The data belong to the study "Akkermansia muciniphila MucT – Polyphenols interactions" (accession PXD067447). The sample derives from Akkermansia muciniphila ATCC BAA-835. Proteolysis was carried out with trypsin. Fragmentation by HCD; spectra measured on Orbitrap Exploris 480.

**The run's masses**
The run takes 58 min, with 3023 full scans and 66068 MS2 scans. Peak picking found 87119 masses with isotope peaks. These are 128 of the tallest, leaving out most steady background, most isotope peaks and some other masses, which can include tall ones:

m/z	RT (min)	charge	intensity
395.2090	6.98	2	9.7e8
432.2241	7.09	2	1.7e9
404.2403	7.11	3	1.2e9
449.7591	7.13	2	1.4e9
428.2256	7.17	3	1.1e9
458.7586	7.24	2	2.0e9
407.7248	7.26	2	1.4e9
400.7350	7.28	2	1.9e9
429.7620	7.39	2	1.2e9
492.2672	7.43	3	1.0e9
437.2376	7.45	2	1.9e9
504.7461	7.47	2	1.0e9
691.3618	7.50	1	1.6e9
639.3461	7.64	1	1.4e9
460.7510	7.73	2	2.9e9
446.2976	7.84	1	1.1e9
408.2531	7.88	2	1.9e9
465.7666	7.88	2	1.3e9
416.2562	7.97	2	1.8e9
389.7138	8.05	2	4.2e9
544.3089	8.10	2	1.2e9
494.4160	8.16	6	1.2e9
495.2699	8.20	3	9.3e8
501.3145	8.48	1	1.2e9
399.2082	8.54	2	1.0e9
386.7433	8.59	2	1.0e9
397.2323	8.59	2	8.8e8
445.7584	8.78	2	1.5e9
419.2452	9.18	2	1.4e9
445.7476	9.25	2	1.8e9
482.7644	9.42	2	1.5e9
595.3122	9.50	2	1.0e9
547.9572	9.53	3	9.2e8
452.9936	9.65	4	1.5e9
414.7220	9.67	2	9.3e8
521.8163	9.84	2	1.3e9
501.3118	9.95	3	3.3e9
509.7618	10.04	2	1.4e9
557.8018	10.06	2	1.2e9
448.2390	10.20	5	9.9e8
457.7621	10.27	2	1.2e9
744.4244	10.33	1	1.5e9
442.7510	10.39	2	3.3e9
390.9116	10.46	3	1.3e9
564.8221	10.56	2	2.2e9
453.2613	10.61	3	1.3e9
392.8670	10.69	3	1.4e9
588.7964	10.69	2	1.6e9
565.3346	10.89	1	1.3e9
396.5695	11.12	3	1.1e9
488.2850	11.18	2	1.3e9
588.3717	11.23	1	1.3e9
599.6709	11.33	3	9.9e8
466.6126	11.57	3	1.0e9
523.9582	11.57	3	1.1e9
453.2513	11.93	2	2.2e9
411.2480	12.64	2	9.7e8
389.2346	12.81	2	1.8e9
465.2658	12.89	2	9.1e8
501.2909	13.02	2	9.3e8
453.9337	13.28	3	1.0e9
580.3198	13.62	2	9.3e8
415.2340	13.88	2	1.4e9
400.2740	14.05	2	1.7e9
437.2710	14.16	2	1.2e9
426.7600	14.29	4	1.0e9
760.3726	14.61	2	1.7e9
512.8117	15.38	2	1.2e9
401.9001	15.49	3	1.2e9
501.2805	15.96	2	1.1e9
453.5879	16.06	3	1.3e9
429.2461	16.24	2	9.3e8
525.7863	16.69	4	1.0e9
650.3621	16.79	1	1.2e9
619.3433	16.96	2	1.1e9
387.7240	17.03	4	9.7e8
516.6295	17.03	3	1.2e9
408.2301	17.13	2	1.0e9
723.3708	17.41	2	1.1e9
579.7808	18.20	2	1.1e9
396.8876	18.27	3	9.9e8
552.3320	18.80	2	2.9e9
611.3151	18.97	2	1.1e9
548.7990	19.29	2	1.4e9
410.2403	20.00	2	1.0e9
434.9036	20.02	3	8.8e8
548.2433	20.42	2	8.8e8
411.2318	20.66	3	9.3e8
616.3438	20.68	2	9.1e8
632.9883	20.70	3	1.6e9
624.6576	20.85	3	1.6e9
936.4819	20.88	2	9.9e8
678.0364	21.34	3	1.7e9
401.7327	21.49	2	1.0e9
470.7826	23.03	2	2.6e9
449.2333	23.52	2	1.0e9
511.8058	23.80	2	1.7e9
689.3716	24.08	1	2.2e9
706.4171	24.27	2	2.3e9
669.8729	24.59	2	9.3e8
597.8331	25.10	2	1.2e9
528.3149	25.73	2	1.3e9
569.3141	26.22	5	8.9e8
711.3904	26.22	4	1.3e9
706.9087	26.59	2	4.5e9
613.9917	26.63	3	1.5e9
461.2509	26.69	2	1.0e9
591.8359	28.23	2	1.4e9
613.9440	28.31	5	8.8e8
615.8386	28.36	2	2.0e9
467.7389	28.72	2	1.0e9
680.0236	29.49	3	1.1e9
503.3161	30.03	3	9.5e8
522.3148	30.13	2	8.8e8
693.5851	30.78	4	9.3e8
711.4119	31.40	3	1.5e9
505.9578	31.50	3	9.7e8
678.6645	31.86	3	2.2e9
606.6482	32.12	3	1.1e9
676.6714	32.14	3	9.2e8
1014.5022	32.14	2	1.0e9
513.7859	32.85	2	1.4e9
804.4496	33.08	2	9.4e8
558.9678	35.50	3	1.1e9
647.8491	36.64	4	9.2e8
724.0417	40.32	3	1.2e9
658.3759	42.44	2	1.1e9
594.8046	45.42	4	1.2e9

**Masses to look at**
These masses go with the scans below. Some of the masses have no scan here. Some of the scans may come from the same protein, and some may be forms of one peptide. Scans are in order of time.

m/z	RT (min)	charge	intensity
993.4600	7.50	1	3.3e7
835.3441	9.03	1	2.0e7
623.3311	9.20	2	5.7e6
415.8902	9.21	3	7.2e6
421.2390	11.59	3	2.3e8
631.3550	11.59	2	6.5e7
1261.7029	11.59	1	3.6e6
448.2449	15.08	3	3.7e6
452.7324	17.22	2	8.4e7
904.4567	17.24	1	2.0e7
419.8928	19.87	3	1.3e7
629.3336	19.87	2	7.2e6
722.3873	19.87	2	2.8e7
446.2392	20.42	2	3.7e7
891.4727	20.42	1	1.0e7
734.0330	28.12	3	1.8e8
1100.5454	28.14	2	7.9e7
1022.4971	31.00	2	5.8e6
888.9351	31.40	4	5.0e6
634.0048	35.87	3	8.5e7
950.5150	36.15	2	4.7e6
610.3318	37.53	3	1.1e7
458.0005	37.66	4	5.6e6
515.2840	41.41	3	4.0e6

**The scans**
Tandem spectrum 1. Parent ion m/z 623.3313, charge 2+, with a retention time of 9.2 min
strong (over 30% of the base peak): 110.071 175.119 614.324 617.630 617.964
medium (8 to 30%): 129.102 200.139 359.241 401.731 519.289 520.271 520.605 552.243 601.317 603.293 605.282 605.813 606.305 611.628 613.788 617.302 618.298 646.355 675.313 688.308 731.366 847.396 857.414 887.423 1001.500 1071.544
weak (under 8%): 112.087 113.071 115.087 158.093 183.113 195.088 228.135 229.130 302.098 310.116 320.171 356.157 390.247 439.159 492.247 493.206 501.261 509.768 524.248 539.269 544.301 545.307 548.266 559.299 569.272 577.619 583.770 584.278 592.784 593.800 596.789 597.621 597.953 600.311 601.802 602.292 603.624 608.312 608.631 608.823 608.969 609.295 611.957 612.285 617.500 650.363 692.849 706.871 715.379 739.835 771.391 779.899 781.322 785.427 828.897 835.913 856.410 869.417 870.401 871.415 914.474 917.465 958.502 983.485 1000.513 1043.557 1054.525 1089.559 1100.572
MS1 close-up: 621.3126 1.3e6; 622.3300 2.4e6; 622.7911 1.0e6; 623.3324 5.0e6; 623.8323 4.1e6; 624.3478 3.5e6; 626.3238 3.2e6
Fragment annotation:
614.324  parent-H2O 2+
175.119  y1
1001.500  y9-NH3
1071.544  b10
200.139  a2
401.731  y7 2+
887.423  b8
359.241  y3
646.355  y6
545.307  y5
983.485  b9-NH3
870.401  b8-NH3
158.093  y1-NH3
600.311  b5
229.130  y2-NH3
1000.513  b9
914.474  y8-NH3
785.427  y7-NH3
112.087  imm R-NH3
228.135  b2
869.417  b8-H2O
559.299  y10 2+
492.247  b9-NH3 2+
1054.525  b10-NH3
1100.572  y10-NH3
509.768  y9 2+
Shortlist: {"QVSERTGELAR": 0.99}
Protein: Redoxin domain protein (Amuc_0260, B2UMF4)

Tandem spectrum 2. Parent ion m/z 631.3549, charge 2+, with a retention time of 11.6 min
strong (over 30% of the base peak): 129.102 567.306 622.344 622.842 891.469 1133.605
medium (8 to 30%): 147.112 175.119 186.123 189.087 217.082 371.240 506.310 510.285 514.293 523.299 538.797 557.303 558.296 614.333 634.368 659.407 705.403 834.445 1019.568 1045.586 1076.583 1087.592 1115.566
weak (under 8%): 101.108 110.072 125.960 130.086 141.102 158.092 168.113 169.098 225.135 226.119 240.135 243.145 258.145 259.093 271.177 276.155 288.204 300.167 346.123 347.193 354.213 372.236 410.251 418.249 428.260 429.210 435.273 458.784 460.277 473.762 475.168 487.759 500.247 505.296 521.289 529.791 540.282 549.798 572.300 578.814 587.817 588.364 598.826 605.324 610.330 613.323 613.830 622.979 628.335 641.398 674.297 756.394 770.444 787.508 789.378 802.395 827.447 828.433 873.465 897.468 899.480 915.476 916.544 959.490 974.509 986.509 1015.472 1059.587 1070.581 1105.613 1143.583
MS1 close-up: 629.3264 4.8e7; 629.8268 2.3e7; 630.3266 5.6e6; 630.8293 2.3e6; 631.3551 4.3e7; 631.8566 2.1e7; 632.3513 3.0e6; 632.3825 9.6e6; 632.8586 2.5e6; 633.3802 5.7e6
Fragment annotation:
891.469  y8
622.842  parent-NH3 2+
567.306  y11 2+
1133.605  y11
622.344  parent-H2O 2+
705.403  y6
371.240  b4
175.119  y1
538.797  y10 2+
834.445  y7
186.123  b2
1076.583  y10
634.368  y5
1087.592  b11
510.285  y9 2+
506.310  y4
1019.568  y9
557.303  b6
558.296  y11-H2O 2+
243.145  b3
974.509  b10
435.273  y3
101.108  a1
756.394  b8
827.447  b9
288.204  y2
410.251  b5-H2O
628.335  b7
354.213  b4-NH3
271.177  y2-NH3
226.119  b3-NH3
428.260  b5
300.167  GGKG internal
168.113  b2-H2O
169.098  b2-NH3
1059.587  a11
873.465  y8-H2O
418.249  y3-NH3
610.330  b7-H2O
225.135  b3-H2O
529.791  y10-H2O 2+
487.759  b10 2+
158.092  y1-NH3
540.282  b6-NH3
Shortlist: {"KGGKGEAQAFLR": 0.99}
Protein: Redoxin domain protein (Amuc_0260, B2UMF4)

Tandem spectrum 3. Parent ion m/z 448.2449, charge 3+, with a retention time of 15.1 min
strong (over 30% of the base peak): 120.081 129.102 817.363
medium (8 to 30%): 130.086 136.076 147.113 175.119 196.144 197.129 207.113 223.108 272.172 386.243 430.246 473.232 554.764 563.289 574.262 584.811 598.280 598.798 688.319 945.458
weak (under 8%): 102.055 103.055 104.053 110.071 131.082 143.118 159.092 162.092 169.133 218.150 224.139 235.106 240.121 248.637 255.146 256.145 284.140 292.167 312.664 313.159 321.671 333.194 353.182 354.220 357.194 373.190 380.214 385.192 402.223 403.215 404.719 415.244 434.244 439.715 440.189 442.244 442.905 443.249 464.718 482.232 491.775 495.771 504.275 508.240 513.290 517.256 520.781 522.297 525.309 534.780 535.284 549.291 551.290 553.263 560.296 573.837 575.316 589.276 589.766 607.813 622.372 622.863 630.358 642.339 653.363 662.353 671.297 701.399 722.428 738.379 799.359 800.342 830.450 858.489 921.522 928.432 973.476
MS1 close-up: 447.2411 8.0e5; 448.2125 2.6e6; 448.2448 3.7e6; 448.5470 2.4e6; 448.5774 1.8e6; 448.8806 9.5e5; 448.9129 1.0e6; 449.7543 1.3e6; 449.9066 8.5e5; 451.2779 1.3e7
Fragment annotation:
129.102  y1-H2O
147.113  y1
430.246  y3
130.086  y1-NH3
207.113  y3-NH3 2+
272.172  y4 2+
584.811  y10-H2O 2+
701.399  y6
513.290  b4
385.192  b3
312.664  b5-H2O 2+
102.055  imm E
321.671  b5 2+
159.092  imm W
313.159  b5-NH3 2+
248.637  b4-NH3 2+
830.450  y7
357.194  b6 2+
630.358  y5
333.194  y2
642.339  b5
442.244  parent-H2O 3+
Shortlist: {"RNNKEASLPWK": 0.99}
Protein: Redoxin domain protein (Amuc_0260, B2UMF4)
Probably mixed in: FSYKENGNMPR/3 at m/z 448.21, with y1 175.119, b2 235.106, y3 403.215, y4 517.256, y6 688.319, y7 817.363, y8 945.458

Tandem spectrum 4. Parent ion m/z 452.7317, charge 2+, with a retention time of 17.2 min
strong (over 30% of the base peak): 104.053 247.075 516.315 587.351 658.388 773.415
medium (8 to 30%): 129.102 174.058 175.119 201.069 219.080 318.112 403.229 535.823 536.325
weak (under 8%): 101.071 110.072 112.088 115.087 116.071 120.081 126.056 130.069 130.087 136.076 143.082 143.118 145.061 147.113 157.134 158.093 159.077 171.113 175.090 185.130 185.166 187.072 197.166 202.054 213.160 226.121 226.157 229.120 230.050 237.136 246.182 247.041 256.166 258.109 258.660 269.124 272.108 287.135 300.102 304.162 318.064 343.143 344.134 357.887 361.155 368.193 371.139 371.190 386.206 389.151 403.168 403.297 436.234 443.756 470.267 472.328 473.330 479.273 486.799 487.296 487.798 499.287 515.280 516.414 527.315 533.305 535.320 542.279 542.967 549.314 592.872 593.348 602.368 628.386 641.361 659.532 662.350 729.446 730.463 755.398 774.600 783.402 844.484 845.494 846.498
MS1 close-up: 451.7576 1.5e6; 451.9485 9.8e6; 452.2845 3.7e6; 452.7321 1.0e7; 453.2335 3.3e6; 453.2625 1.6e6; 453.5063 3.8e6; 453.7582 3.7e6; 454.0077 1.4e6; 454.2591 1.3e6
Fragment annotation:
773.415  y7
658.388  y6
104.053  imm M
247.075  b2
587.351  y5
516.315  y4
403.229  y3
318.112  b3
175.119  y1
219.080  a2
304.162  y2
258.109  DAA internal
371.190  DAAL internal
287.135  y2-NH3
389.151  b4
157.134  AL-CO internal
386.206  y3-NH3
256.166  AAL internal
755.398  y7-H2O
187.072  DA internal
115.087  AA-CO internal
158.093  y1-NH3
499.287  y4-NH3
143.082  AA internal
361.155  a4
112.088  imm R-NH3
185.166  LV-CO internal
185.130  AL internal
641.361  y6-NH3
159.077  DA-CO internal
300.102  b3-H2O
213.160  LV internal
371.139  b4-H2O
229.120  VE internal
258.660  y4 2+
Shortlist: {"MDAALVER": 0.99}
Protein: Redoxin domain protein (Amuc_0260, B2UMF4)

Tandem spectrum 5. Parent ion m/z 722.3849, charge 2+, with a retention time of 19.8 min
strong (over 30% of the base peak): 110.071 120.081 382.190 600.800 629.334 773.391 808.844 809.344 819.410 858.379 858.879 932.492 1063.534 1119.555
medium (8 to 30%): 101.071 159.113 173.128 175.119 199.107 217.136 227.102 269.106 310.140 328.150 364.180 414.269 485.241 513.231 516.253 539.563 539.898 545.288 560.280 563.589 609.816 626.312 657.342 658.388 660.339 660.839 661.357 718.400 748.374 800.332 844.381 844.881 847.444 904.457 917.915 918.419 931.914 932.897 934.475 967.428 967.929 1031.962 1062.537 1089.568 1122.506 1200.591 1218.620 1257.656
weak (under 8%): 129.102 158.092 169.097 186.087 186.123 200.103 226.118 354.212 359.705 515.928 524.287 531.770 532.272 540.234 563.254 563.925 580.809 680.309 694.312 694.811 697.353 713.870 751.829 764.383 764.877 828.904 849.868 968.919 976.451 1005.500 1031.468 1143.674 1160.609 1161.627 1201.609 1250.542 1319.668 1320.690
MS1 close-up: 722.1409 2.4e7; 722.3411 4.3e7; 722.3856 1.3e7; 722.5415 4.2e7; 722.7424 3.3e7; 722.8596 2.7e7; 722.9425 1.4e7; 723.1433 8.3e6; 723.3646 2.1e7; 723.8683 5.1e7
Fragment annotation:
629.334  y12 2+
904.457  y8
175.119  y1
159.113  a2
1257.656  y12
545.288  y10 2+
1089.568  y10
658.388  y6
169.097  b2-H2O
580.809  y11 2+
713.870  parent-NH3 2+
1160.609  y11
158.092  y1-NH3
Shortlist: {"SVPAGKMDAALVER": 0.90}
Protein: Redoxin domain protein (Amuc_0260, B2UMF4)
Probably mixed in: NAEQQERHEQHGGDVFAQPETVGGASEGPFNKR/5 at m/z 722.14, with b2 186.087, y6 718.400, y7 847.444, y8 934.475, y10 1062.537, y11 1119.555, y12 1218.620, b10 1250.542, y13 1319.668

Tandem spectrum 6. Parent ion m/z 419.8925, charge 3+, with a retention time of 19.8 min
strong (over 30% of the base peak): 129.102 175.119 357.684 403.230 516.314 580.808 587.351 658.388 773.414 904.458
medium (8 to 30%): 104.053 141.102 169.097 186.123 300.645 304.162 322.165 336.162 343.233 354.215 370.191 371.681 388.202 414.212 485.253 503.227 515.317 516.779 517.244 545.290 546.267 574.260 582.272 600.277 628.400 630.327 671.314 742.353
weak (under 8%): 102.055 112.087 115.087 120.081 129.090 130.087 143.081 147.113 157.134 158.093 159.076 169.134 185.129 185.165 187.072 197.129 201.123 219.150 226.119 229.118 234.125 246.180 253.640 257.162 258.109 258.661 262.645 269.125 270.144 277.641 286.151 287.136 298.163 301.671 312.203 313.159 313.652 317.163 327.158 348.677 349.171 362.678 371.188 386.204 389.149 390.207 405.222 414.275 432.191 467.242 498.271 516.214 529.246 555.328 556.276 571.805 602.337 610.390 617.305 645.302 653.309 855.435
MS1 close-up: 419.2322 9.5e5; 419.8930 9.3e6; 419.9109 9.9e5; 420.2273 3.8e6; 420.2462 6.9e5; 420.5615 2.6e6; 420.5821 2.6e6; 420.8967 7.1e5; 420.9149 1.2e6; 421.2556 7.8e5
Against scan 5, this peptide measures about 186.10 Da lighter. The two peak together, so the shorter may have broken off the longer in the ion source. Shared peaks include that scan's y1, y6, y8, y10 2+ and y11 2+.
Fragment annotation:
516.314  y4
403.230  y3
587.351  y5
904.458  y8
773.414  y7
658.388  y6
175.119  y1
580.808  y11 2+
304.162  y2
141.102  a2
186.123  GK internal
742.353  b8
300.645  b6 2+
545.290  y10 2+
169.097  b2
336.162  b7 2+
388.202  AGKM internal
354.215  b4
600.277  b6
516.779  y9 2+
671.314  b7
582.272  b6-H2O
104.053  imm M
485.253  b5
414.212  parent-NH3 3+
371.681  b8 2+
287.136  y2-NH3
257.162  AGK internal
327.158  b7-H2O 2+
258.661  y4 2+
234.125  b5-H2O 2+
386.204  y3-NH3
389.149  MDAA internal
855.435  b9
226.119  b3
157.134  AL-CO internal
362.678  b8-H2O 2+
467.242  b5-H2O
115.087  AA-CO internal
158.093  y1-NH3
102.055  imm E
258.109  DAA internal
571.805  y11-H2O 2+
185.129  AL internal
653.309  b7-H2O
187.072  DA internal
317.163  GKM internal
143.081  AA internal
432.191  GKMD internal
286.151  y2-H2O
201.123  VE-CO internal
112.087  imm R-NH3
229.118  VE internal
159.076  DA-CO internal
Shortlist: {"PAGKMDAALVER": 0.99}
Protein: Redoxin domain protein (Amuc_0260, B2UMF4)

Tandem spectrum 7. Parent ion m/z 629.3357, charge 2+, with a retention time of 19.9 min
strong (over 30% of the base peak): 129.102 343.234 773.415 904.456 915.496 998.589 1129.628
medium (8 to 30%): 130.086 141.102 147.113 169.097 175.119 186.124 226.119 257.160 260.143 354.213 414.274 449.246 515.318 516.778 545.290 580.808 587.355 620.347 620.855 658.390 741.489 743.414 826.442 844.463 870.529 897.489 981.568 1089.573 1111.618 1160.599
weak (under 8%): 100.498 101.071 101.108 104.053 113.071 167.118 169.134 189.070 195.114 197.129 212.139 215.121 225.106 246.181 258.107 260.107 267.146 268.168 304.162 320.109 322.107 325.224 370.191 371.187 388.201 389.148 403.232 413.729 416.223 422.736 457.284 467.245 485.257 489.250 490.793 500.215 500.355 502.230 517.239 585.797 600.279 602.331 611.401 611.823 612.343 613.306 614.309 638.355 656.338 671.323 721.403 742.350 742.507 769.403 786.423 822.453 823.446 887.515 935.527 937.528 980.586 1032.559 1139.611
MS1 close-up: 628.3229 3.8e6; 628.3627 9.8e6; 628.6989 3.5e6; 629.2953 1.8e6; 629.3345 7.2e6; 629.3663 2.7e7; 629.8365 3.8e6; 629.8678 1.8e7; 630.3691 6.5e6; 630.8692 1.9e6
Same neutral mass as scan 6, at another charge and at about the same time. The peaks in common include that scan's y3, y5, y6, y7, y8, y9 2+, y10 2+ and y11 2+.
Fragment annotation:
904.456  y8
773.415  y7
580.808  y11 2+
1089.573  y10
658.390  y6
545.290  y10 2+
169.097  b2
175.119  y1
1160.599  y11
141.102  a2
516.778  y9 2+
354.213  b4
226.119  b3
587.355  y5
257.160  AGK internal
104.053  imm M
1032.559  y9
388.201  AGKM internal
467.245  b5-H2O
600.279  b6
389.148  MDAA internal
485.257  b5
101.108  imm K
403.232  y3
671.323  b7
258.107  DAA internal
304.162  y2
742.350  b8
Shortlist: {"PAGKMDAALVER": 0.99}
Protein: Redoxin domain protein (Amuc_0260, B2UMF4)

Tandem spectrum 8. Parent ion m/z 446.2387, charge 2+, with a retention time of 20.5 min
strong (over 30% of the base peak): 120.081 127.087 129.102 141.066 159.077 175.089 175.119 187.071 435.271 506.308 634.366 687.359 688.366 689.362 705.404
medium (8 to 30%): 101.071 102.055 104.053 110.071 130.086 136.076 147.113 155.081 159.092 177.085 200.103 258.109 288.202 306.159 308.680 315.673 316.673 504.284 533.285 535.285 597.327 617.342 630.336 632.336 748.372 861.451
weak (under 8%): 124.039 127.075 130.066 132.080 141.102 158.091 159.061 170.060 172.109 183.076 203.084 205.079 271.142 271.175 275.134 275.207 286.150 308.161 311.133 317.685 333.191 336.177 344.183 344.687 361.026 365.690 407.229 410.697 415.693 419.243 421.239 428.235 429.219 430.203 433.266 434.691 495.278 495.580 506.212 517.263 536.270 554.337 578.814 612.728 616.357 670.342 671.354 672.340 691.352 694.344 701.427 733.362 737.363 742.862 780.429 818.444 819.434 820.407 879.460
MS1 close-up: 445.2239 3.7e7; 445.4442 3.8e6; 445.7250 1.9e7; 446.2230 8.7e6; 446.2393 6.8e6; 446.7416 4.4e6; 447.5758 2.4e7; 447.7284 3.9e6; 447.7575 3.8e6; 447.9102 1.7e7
Relative to scan 2, the neutral mass is about 370.23 Da lighter. Recurring here: scan 2's y1, y2, y3, y4, y5 and y6. Moved by the same mass: that scan's b6 to 187.071 (b2 here), b7 to 258.109 (b3 here).
Fragment annotation:
506.308  y4
705.404  y6
187.071  b2
120.081  imm F
159.077  a2
634.366  y5
175.119  y1
435.271  y3
617.342  y5-NH3
200.103  AQ internal
288.202  y2
102.055  imm E
258.109  b3
101.071  imm Q
271.175  y2-NH3
271.142  AQA internal
158.091  y1-NH3
172.109  AQ-CO internal
317.685  y5 2+
Shortlist: {"GEAQAFLR": 0.99}
Protein: Redoxin domain protein (Amuc_0260, B2UMF4)
Probably mixed in: AMGPNMLR/2 at m/z 445.22, with b2 203.084, y3 419.243, y4 533.285, y5 630.336, y6 687.359

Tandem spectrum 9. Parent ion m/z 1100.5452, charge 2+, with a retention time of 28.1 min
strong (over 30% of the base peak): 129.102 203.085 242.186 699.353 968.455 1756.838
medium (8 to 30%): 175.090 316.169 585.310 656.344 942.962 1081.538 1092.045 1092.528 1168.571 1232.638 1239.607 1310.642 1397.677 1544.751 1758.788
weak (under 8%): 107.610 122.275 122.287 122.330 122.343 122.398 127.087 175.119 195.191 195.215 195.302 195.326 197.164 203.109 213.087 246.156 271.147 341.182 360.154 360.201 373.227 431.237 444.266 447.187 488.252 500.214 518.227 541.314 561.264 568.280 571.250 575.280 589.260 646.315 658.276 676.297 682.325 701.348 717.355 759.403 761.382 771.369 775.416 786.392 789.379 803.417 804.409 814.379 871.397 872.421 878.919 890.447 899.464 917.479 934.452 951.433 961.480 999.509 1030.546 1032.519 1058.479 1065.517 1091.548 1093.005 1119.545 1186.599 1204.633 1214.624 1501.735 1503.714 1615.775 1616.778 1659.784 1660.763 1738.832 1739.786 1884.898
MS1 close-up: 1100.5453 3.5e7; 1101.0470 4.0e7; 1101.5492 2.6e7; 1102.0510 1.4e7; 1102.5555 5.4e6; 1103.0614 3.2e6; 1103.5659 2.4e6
Fragment annotation:
968.455  y10
1756.838  y18
242.186  LK internal
699.353  y7
203.085  b2
1168.571  y12
316.169  b3
942.962  y19 2+
1239.607  y13
1397.677  y15
585.310  y6
1232.638  b12
1081.538  y11
1310.642  y14
175.090  a2
1544.751  y16
1092.045  parent-NH3 2+
656.344  b6
803.417  b7
1501.735  b15
1032.519  b10
1214.624  b12-H2O
444.266  b4
878.919  y18 2+
999.509  y20 2+
589.260  PDFSAA internal
1091.548  parent-H2O 2+
961.480  b9
951.433  y10-NH3
1119.545  b11
488.252  y5
541.314  b5
682.325  y7-NH3
890.447  b8
360.154  PDF internal
1659.784  y17
871.397  y9
934.452  y19-NH3 2+
1739.786  y18-NH3
175.119  y1
518.227  PDFSA internal
373.227  MLK internal
1616.778  b16 13C
1204.633  a12
447.187  PDFS internal
1738.832  y18-H2O
213.087  PD internal
246.156  y2
775.416  a7
1615.775  b16
341.182  KPD internal
431.237  y4
568.280  y6-NH3
1884.898  y19
814.379  y8
360.201  y3
786.392  b7-NH3
Shortlist: {"AMLKPDFSAASLPGDNPGANAR": 0.99}
Protein: Redoxin domain protein (Amuc_0260, B2UMF4)

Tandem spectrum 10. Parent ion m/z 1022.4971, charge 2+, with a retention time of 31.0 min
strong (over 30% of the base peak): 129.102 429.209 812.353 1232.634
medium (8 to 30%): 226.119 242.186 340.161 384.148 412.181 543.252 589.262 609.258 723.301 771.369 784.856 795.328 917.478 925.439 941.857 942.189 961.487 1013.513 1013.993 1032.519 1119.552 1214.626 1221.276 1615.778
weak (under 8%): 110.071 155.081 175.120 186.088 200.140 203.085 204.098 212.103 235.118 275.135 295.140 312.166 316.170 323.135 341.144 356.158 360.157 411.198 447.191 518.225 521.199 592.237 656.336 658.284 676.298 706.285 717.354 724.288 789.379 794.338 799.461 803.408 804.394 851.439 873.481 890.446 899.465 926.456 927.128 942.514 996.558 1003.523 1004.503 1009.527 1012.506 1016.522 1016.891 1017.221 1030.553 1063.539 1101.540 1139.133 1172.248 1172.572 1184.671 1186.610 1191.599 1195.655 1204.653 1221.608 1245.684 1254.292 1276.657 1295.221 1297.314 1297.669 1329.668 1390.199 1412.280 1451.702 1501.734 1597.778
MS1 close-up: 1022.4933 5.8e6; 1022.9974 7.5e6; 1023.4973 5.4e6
Compared with scan 9, the neutral mass is about 156.10 Da lighter. The peaks in common include scan 9's b7, b8, b9, b10, b11, b12, b15 and b16. Moved by the same mass: that scan's y3 to 204.098 (y2 here), y4 to 275.135 (y3 here), y6 to 429.209 (y5 here), y7 to 543.252 (y6 here), y8 to 658.284 (y7 here).
Fragment annotation:
812.353  y9
429.209  y5
1232.634  b12
1214.626  b12-H2O
1615.778  b16
384.148  PGDN internal
340.161  NPGA internal
1119.552  b11
412.181  y5-NH3
1032.519  b10
795.328  y9-NH3
226.119  PGA internal
925.439  y10
242.186  LK internal
543.252  y6
589.262  PDFSAA internal
961.487  b9
1101.540  b11-H2O
803.408  b7
203.085  b2
1501.734  b15
155.081  PG internal
794.338  y9-H2O
890.446  b8
204.098  y2
316.170  b3
658.284  y7
212.103  NP internal
518.225  PDFSA internal
1597.778  b16-H2O
186.088  y2-H2O
360.157  PDF internal
275.135  y3
Shortlist: {"AMLKPDFSAASLPGDNPGANA": 0.99}
Protein: Redoxin domain protein (Amuc_0260, B2UMF4)

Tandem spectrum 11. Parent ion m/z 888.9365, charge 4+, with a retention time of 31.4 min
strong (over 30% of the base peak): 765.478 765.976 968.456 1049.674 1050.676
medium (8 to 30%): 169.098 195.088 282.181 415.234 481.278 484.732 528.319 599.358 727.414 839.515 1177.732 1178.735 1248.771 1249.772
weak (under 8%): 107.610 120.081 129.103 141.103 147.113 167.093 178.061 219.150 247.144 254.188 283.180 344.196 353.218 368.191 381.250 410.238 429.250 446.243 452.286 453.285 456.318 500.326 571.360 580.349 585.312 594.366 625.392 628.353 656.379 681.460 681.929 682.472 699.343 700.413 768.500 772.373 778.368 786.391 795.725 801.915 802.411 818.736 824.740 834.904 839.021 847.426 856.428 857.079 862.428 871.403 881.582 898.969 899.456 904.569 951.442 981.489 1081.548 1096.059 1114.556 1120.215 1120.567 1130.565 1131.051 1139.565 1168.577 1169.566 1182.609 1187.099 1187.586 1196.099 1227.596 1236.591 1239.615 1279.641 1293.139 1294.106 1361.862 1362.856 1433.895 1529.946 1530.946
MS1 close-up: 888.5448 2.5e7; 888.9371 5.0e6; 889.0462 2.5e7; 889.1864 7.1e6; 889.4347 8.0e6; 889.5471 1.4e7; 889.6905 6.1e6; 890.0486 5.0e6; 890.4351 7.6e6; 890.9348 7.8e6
Compared with scan 9, this peptide measures about 1352.64 Da heavier. Recurring here: scan 9's y6, y7, y9, y10, y11, y12 and y13.
Fragment annotation:
968.456  y10
484.732  y10 2+
195.088  b2
699.343  y7
585.312  y6
1168.577  y12
167.093  a2
834.904  b15 2+
1120.215  y32 3+
1293.139  b24 2+
871.403  y9
824.740  b23 3+
1081.548  y11
862.428  b24 3+
1239.615  y13
120.081  imm F
795.725  b22 3+
898.969  b16 2+
951.442  y10-NH3
1236.591  b23 2+
1227.596  b23-H2O 2+
778.368  b14 2+
Shortlist: {"GHPGKLSEEMMRAMLKPDFSAASLPGDNPGANAR": 0.90}
Protein: Redoxin domain protein (Amuc_0260, B2UMF4)
Probably mixed in: VFPAIAGAPALSPKPLVK/2 at m/z 888.54, with y1 147.113, b2 247.144, b3 344.196, b4 415.234, y4 456.318, b5 528.319, b6 599.358, b7 656.379, b8 727.414, y7 768.500, y8 881.582, y10 1049.674, y12 1177.732, y13 1248.771, y14 1361.862, y16 1529.946

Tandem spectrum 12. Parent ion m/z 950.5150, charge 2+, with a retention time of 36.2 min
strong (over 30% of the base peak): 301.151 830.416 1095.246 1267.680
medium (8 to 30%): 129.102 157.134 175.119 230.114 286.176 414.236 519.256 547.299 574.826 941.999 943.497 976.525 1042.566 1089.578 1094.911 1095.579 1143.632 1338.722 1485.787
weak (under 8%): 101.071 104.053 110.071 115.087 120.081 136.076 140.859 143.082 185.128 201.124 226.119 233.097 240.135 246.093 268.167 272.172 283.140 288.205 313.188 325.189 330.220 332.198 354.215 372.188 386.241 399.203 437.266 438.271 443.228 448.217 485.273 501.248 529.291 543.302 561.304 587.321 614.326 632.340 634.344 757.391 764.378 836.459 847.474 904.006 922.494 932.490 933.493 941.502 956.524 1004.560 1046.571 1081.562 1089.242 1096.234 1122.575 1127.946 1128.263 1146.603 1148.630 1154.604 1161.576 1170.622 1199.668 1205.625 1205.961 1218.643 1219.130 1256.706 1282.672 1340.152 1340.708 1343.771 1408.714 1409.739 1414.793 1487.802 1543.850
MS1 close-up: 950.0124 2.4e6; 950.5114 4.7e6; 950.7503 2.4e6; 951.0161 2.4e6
Fragment annotation:
1267.680  y11
301.151  b3
830.416  y7
1338.722  y12
230.114  b2
1485.787  y13
547.299  y4
941.999  parent-NH3 2+ 13C
175.119  y1
943.497  y8
157.134  AI-CO internal
1042.566  y9
414.236  b4
614.326  b6-H2O
185.128  AI internal
632.340  b6
941.502  parent-NH3 2+
325.189  PQV internal
120.081  imm F
226.119  PQ internal
272.172  y2
634.344  y11 2+
386.241  a4
332.198  AIF internal
561.304  b5
438.271  PQVI internal
101.071  imm Q
529.291  y4-H2O
283.140  b3-H2O
1170.622  y10
313.188  QAI internal
956.524  b9
Shortlist: {"TQAIFAPQVIPADQFPR picked at isotope +1": 0.90}

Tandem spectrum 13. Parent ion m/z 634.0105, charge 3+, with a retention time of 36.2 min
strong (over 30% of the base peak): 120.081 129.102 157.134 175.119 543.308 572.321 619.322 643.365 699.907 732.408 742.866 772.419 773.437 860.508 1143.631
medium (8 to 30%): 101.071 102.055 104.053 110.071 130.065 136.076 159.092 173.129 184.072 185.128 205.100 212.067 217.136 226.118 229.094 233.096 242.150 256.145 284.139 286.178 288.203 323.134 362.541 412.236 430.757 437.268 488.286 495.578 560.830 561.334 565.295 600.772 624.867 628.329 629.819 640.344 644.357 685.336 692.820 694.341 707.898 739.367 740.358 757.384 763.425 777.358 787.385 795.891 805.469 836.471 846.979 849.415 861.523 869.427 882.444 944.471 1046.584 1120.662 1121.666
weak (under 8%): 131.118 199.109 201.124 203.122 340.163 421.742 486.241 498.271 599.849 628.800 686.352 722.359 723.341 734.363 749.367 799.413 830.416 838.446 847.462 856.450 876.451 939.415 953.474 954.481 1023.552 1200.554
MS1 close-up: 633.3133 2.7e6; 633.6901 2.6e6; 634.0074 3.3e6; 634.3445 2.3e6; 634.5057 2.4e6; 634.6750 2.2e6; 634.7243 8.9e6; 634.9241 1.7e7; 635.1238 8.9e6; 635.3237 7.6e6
Fragment annotation:
732.408  y6
619.322  y5
772.419  y13 2+
572.321  y9 2+
860.508  y7
175.119  y1
1143.631  y9
836.471  y14 2+
628.329  parent-NH3 3+
288.203  y2
104.053  imm M
159.092  imm W
757.384  b7
707.898  y12 2+
488.286  y4
1046.584  y8
412.236  PWK internal
102.055  imm E
430.757  y7 2+
740.358  b7-NH3
229.094  b2
739.367  b7-H2O
212.067  b2-NH3
340.163  b3-NH3
Shortlist: {"NNKEASLPWKLMAELR": 0.99}
Protein: Redoxin domain protein (Amuc_0260, B2UMF4)

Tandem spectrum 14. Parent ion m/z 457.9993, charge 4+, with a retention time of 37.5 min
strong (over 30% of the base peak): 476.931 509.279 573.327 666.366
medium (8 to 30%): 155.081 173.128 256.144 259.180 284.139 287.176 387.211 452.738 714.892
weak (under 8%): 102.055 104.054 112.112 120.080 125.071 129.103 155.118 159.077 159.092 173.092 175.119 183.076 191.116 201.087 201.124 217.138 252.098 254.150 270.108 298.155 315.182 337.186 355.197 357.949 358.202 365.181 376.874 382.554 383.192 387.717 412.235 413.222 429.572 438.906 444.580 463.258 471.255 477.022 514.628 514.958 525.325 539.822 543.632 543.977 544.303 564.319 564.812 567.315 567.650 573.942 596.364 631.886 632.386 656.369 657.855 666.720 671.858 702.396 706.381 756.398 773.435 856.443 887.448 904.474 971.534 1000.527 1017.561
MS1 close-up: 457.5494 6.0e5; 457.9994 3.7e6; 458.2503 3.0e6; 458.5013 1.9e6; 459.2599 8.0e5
Fragment annotation:
476.931  y11 3+
573.327  y9 2+
666.366  y10 2+
509.279  y8 2+
714.892  y11 2+
287.176  y4 2+
452.738  y7 2+
173.128  SL-CO internal
256.144  PW-CO internal
284.139  PW internal
444.580  y10 3+
183.076  b2-H2O
412.235  PWK internal
514.958  y12 3+ 13C
514.628  y12 3+
175.119  y1
173.092  a2
159.092  imm W
270.108  b3-H2O
543.632  y13 3+
567.650  y14 3+ 13C
564.812  y9-NH3 2+
382.554  y9 3+
102.055  a1
706.381  y11-NH3 2+
201.124  SL internal
756.398  y6-NH3
463.258  b8 2+
657.855  y10-NH3 2+
567.315  y14 3+
1000.527  y8-NH3
383.192  b4-H2O
315.182  WK internal
1017.561  y8
201.087  b2
887.448  y7-NH3
904.474  y7
702.396  y5
564.319  y9-H2O 2+
159.077  AS internal
104.054  imm M
773.435  y6
Shortlist: {"EASLPWKLMAELRER": 0.99}
Protein: Redoxin domain protein (Amuc_0260, B2UMF4)

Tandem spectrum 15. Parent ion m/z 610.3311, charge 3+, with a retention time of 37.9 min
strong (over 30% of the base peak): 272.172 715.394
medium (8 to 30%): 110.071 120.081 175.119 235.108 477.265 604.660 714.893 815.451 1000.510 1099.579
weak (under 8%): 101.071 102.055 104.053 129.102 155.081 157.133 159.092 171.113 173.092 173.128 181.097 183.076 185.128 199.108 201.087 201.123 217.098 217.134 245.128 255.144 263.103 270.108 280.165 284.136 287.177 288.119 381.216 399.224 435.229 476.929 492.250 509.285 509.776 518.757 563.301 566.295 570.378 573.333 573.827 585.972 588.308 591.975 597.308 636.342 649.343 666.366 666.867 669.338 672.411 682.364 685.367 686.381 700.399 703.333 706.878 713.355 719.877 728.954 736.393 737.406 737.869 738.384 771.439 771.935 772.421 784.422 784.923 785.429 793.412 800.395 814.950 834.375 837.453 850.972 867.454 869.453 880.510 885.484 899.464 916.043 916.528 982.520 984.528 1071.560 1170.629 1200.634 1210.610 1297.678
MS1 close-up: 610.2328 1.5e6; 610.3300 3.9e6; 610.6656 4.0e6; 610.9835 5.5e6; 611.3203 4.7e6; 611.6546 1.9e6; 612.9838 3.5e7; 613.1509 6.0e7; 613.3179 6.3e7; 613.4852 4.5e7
The same neutral mass as scan 14, at another charge and at about the same time. Recurring here: that scan's b2, y1, y4 2+, y8 2+, y9 2+, y10 2+ and y11 2+.
Fragment annotation:
714.893  y11 2+
604.660  parent-NH3 3+
175.119  y1
270.108  b3-H2O
104.053  imm M
573.333  y9 2+
173.092  a2
288.119  b3
102.055  a1
685.367  b12 2+
201.087  b2
814.950  y13 2+
771.935  y12 2+ 13C
666.366  y10 2+
183.076  b2-H2O
159.092  imm W
509.285  y8 2+
287.177  y4 2+
771.439  y12 2+
Shortlist: {"EASLPWKLMAELRER": 0.99}
Protein: Redoxin domain protein (Amuc_0260, B2UMF4)
Probably mixed in: FDPTVTVSFHLTVDPR/3 at m/z 610.98, with b2 263.103, y2 272.172, y6 700.399, y7 837.453, y8 984.528, y9 1071.560, y10 1170.629

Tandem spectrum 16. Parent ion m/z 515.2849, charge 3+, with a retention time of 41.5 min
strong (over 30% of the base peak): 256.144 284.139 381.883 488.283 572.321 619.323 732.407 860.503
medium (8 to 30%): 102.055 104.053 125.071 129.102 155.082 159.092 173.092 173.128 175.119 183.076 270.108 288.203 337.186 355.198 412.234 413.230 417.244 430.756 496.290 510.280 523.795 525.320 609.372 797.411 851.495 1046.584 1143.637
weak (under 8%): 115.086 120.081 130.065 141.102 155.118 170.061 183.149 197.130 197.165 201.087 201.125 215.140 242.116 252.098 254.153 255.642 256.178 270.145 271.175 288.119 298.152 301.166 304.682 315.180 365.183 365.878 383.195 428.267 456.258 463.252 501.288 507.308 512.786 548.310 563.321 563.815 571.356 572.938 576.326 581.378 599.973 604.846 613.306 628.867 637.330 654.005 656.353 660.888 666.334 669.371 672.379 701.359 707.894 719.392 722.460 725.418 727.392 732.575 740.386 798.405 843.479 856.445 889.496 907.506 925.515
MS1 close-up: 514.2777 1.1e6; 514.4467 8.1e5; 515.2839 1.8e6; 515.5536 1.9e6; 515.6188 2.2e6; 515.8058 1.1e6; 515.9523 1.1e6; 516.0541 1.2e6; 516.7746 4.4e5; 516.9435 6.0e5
Compared with scan 14, this peptide measures about 285.14 Da lighter. Shared peaks include that scan's b2 and y1. Moved by the same mass, divided by the ion's charge: that scan's y9 2+ to 430.756 (y7 2+ here), y10 2+ to 523.795 (y8 2+ here), y11 2+ to 572.321 (y9 2+ here).
Fragment annotation:
572.321  y9 2+
732.407  y6
860.503  y7
619.323  y5
488.283  y4
284.139  PW internal
256.144  PW-CO internal
412.234  PWK internal
288.203  y2
523.795  y8 2+
173.092  a2
173.128  SL-CO internal
270.108  b3-H2O
1046.584  y8
102.055  a1
183.076  b2-H2O
430.756  y7 2+
525.320  LPWK internal
104.053  imm M
175.119  y1
417.244  y3
1143.637  y9
159.092  imm W
383.195  b4-H2O
201.087  b2
907.506  b8-H2O
672.379  y11 2+
628.867  y10 2+
315.180  WK internal
925.515  b8
201.125  SL internal
288.119  b3
707.894  y12 2+
563.321  y9-H2O 2+
271.175  y2-NH3
727.392  PWKLMA internal
428.267  WKL internal
843.479  y7-NH3
Shortlist: {"EASLPWKLMAELR": 0.99}
Protein: Redoxin domain protein (Amuc_0260, B2UMF4)
Probably mixed in: RPELLLELAVKGMVPHTR/4 at m/z 515.55, with b4 496.290, y4 510.280, b5 609.372, b6 722.460, y6 740.386, y7 797.411, b7 851.495

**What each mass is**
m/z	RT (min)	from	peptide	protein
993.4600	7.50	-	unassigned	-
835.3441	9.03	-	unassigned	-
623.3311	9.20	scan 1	QVSERTGELAR	Redoxin domain protein (B2UMF4)
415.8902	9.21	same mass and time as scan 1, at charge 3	QVSERTGELAR	Redoxin domain protein (B2UMF4)
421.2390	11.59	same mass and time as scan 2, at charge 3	KGGKGEAQAFLR	Redoxin domain protein (B2UMF4)
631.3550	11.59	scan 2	KGGKGEAQAFLR	Redoxin domain protein (B2UMF4)
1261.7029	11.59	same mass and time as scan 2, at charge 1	KGGKGEAQAFLR	Redoxin domain protein (B2UMF4)
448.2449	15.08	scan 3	RNNKEASLPWK	Redoxin domain protein (B2UMF4)
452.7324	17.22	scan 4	MDAALVER	Redoxin domain protein (B2UMF4)
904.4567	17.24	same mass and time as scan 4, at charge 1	MDAALVER	Redoxin domain protein (B2UMF4)
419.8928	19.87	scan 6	PAGKMDAALVER	Redoxin domain protein (B2UMF4)
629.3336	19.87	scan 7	PAGKMDAALVER	Redoxin domain protein (B2UMF4)
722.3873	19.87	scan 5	SVPAGKMDAALVER	Redoxin domain protein (B2UMF4)
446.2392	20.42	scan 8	GEAQAFLR	Redoxin domain protein (B2UMF4)
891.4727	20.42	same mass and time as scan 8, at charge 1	GEAQAFLR	Redoxin domain protein (B2UMF4)
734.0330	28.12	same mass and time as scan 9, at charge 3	AMLKPDFSAASLPGDNPGANAR	Redoxin domain protein (B2UMF4)
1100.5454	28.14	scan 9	AMLKPDFSAASLPGDNPGANAR	Redoxin domain protein (B2UMF4)
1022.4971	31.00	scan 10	AMLKPDFSAASLPGDNPGANA	Redoxin domain protein (B2UMF4)
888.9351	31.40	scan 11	GHPGKLSEEMMRAMLKPDFSAASLPGDNPGANAR	Redoxin domain protein (B2UMF4)
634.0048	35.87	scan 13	NNKEASLPWKLMAELR	Redoxin domain protein (B2UMF4)
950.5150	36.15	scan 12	TQAIFAPQVIPADQFPR picked at isotope +1	-
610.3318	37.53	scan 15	EASLPWKLMAELRER	Redoxin domain protein (B2UMF4)
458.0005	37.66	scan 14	EASLPWKLMAELRER	Redoxin domain protein (B2UMF4)
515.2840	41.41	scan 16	EASLPWKLMAELR	Redoxin domain protein (B2UMF4)

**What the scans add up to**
- Scans 1, 2, 3, 4, 5, 6, 7, 8, 9, 10, 11, 13, 14, 15 and 16: 13 peptides of Redoxin domain protein (Amuc_0260, B2UMF4). These scans cover residues 169-202, 209-231, 294-307 and 318-336 of its 730 residues.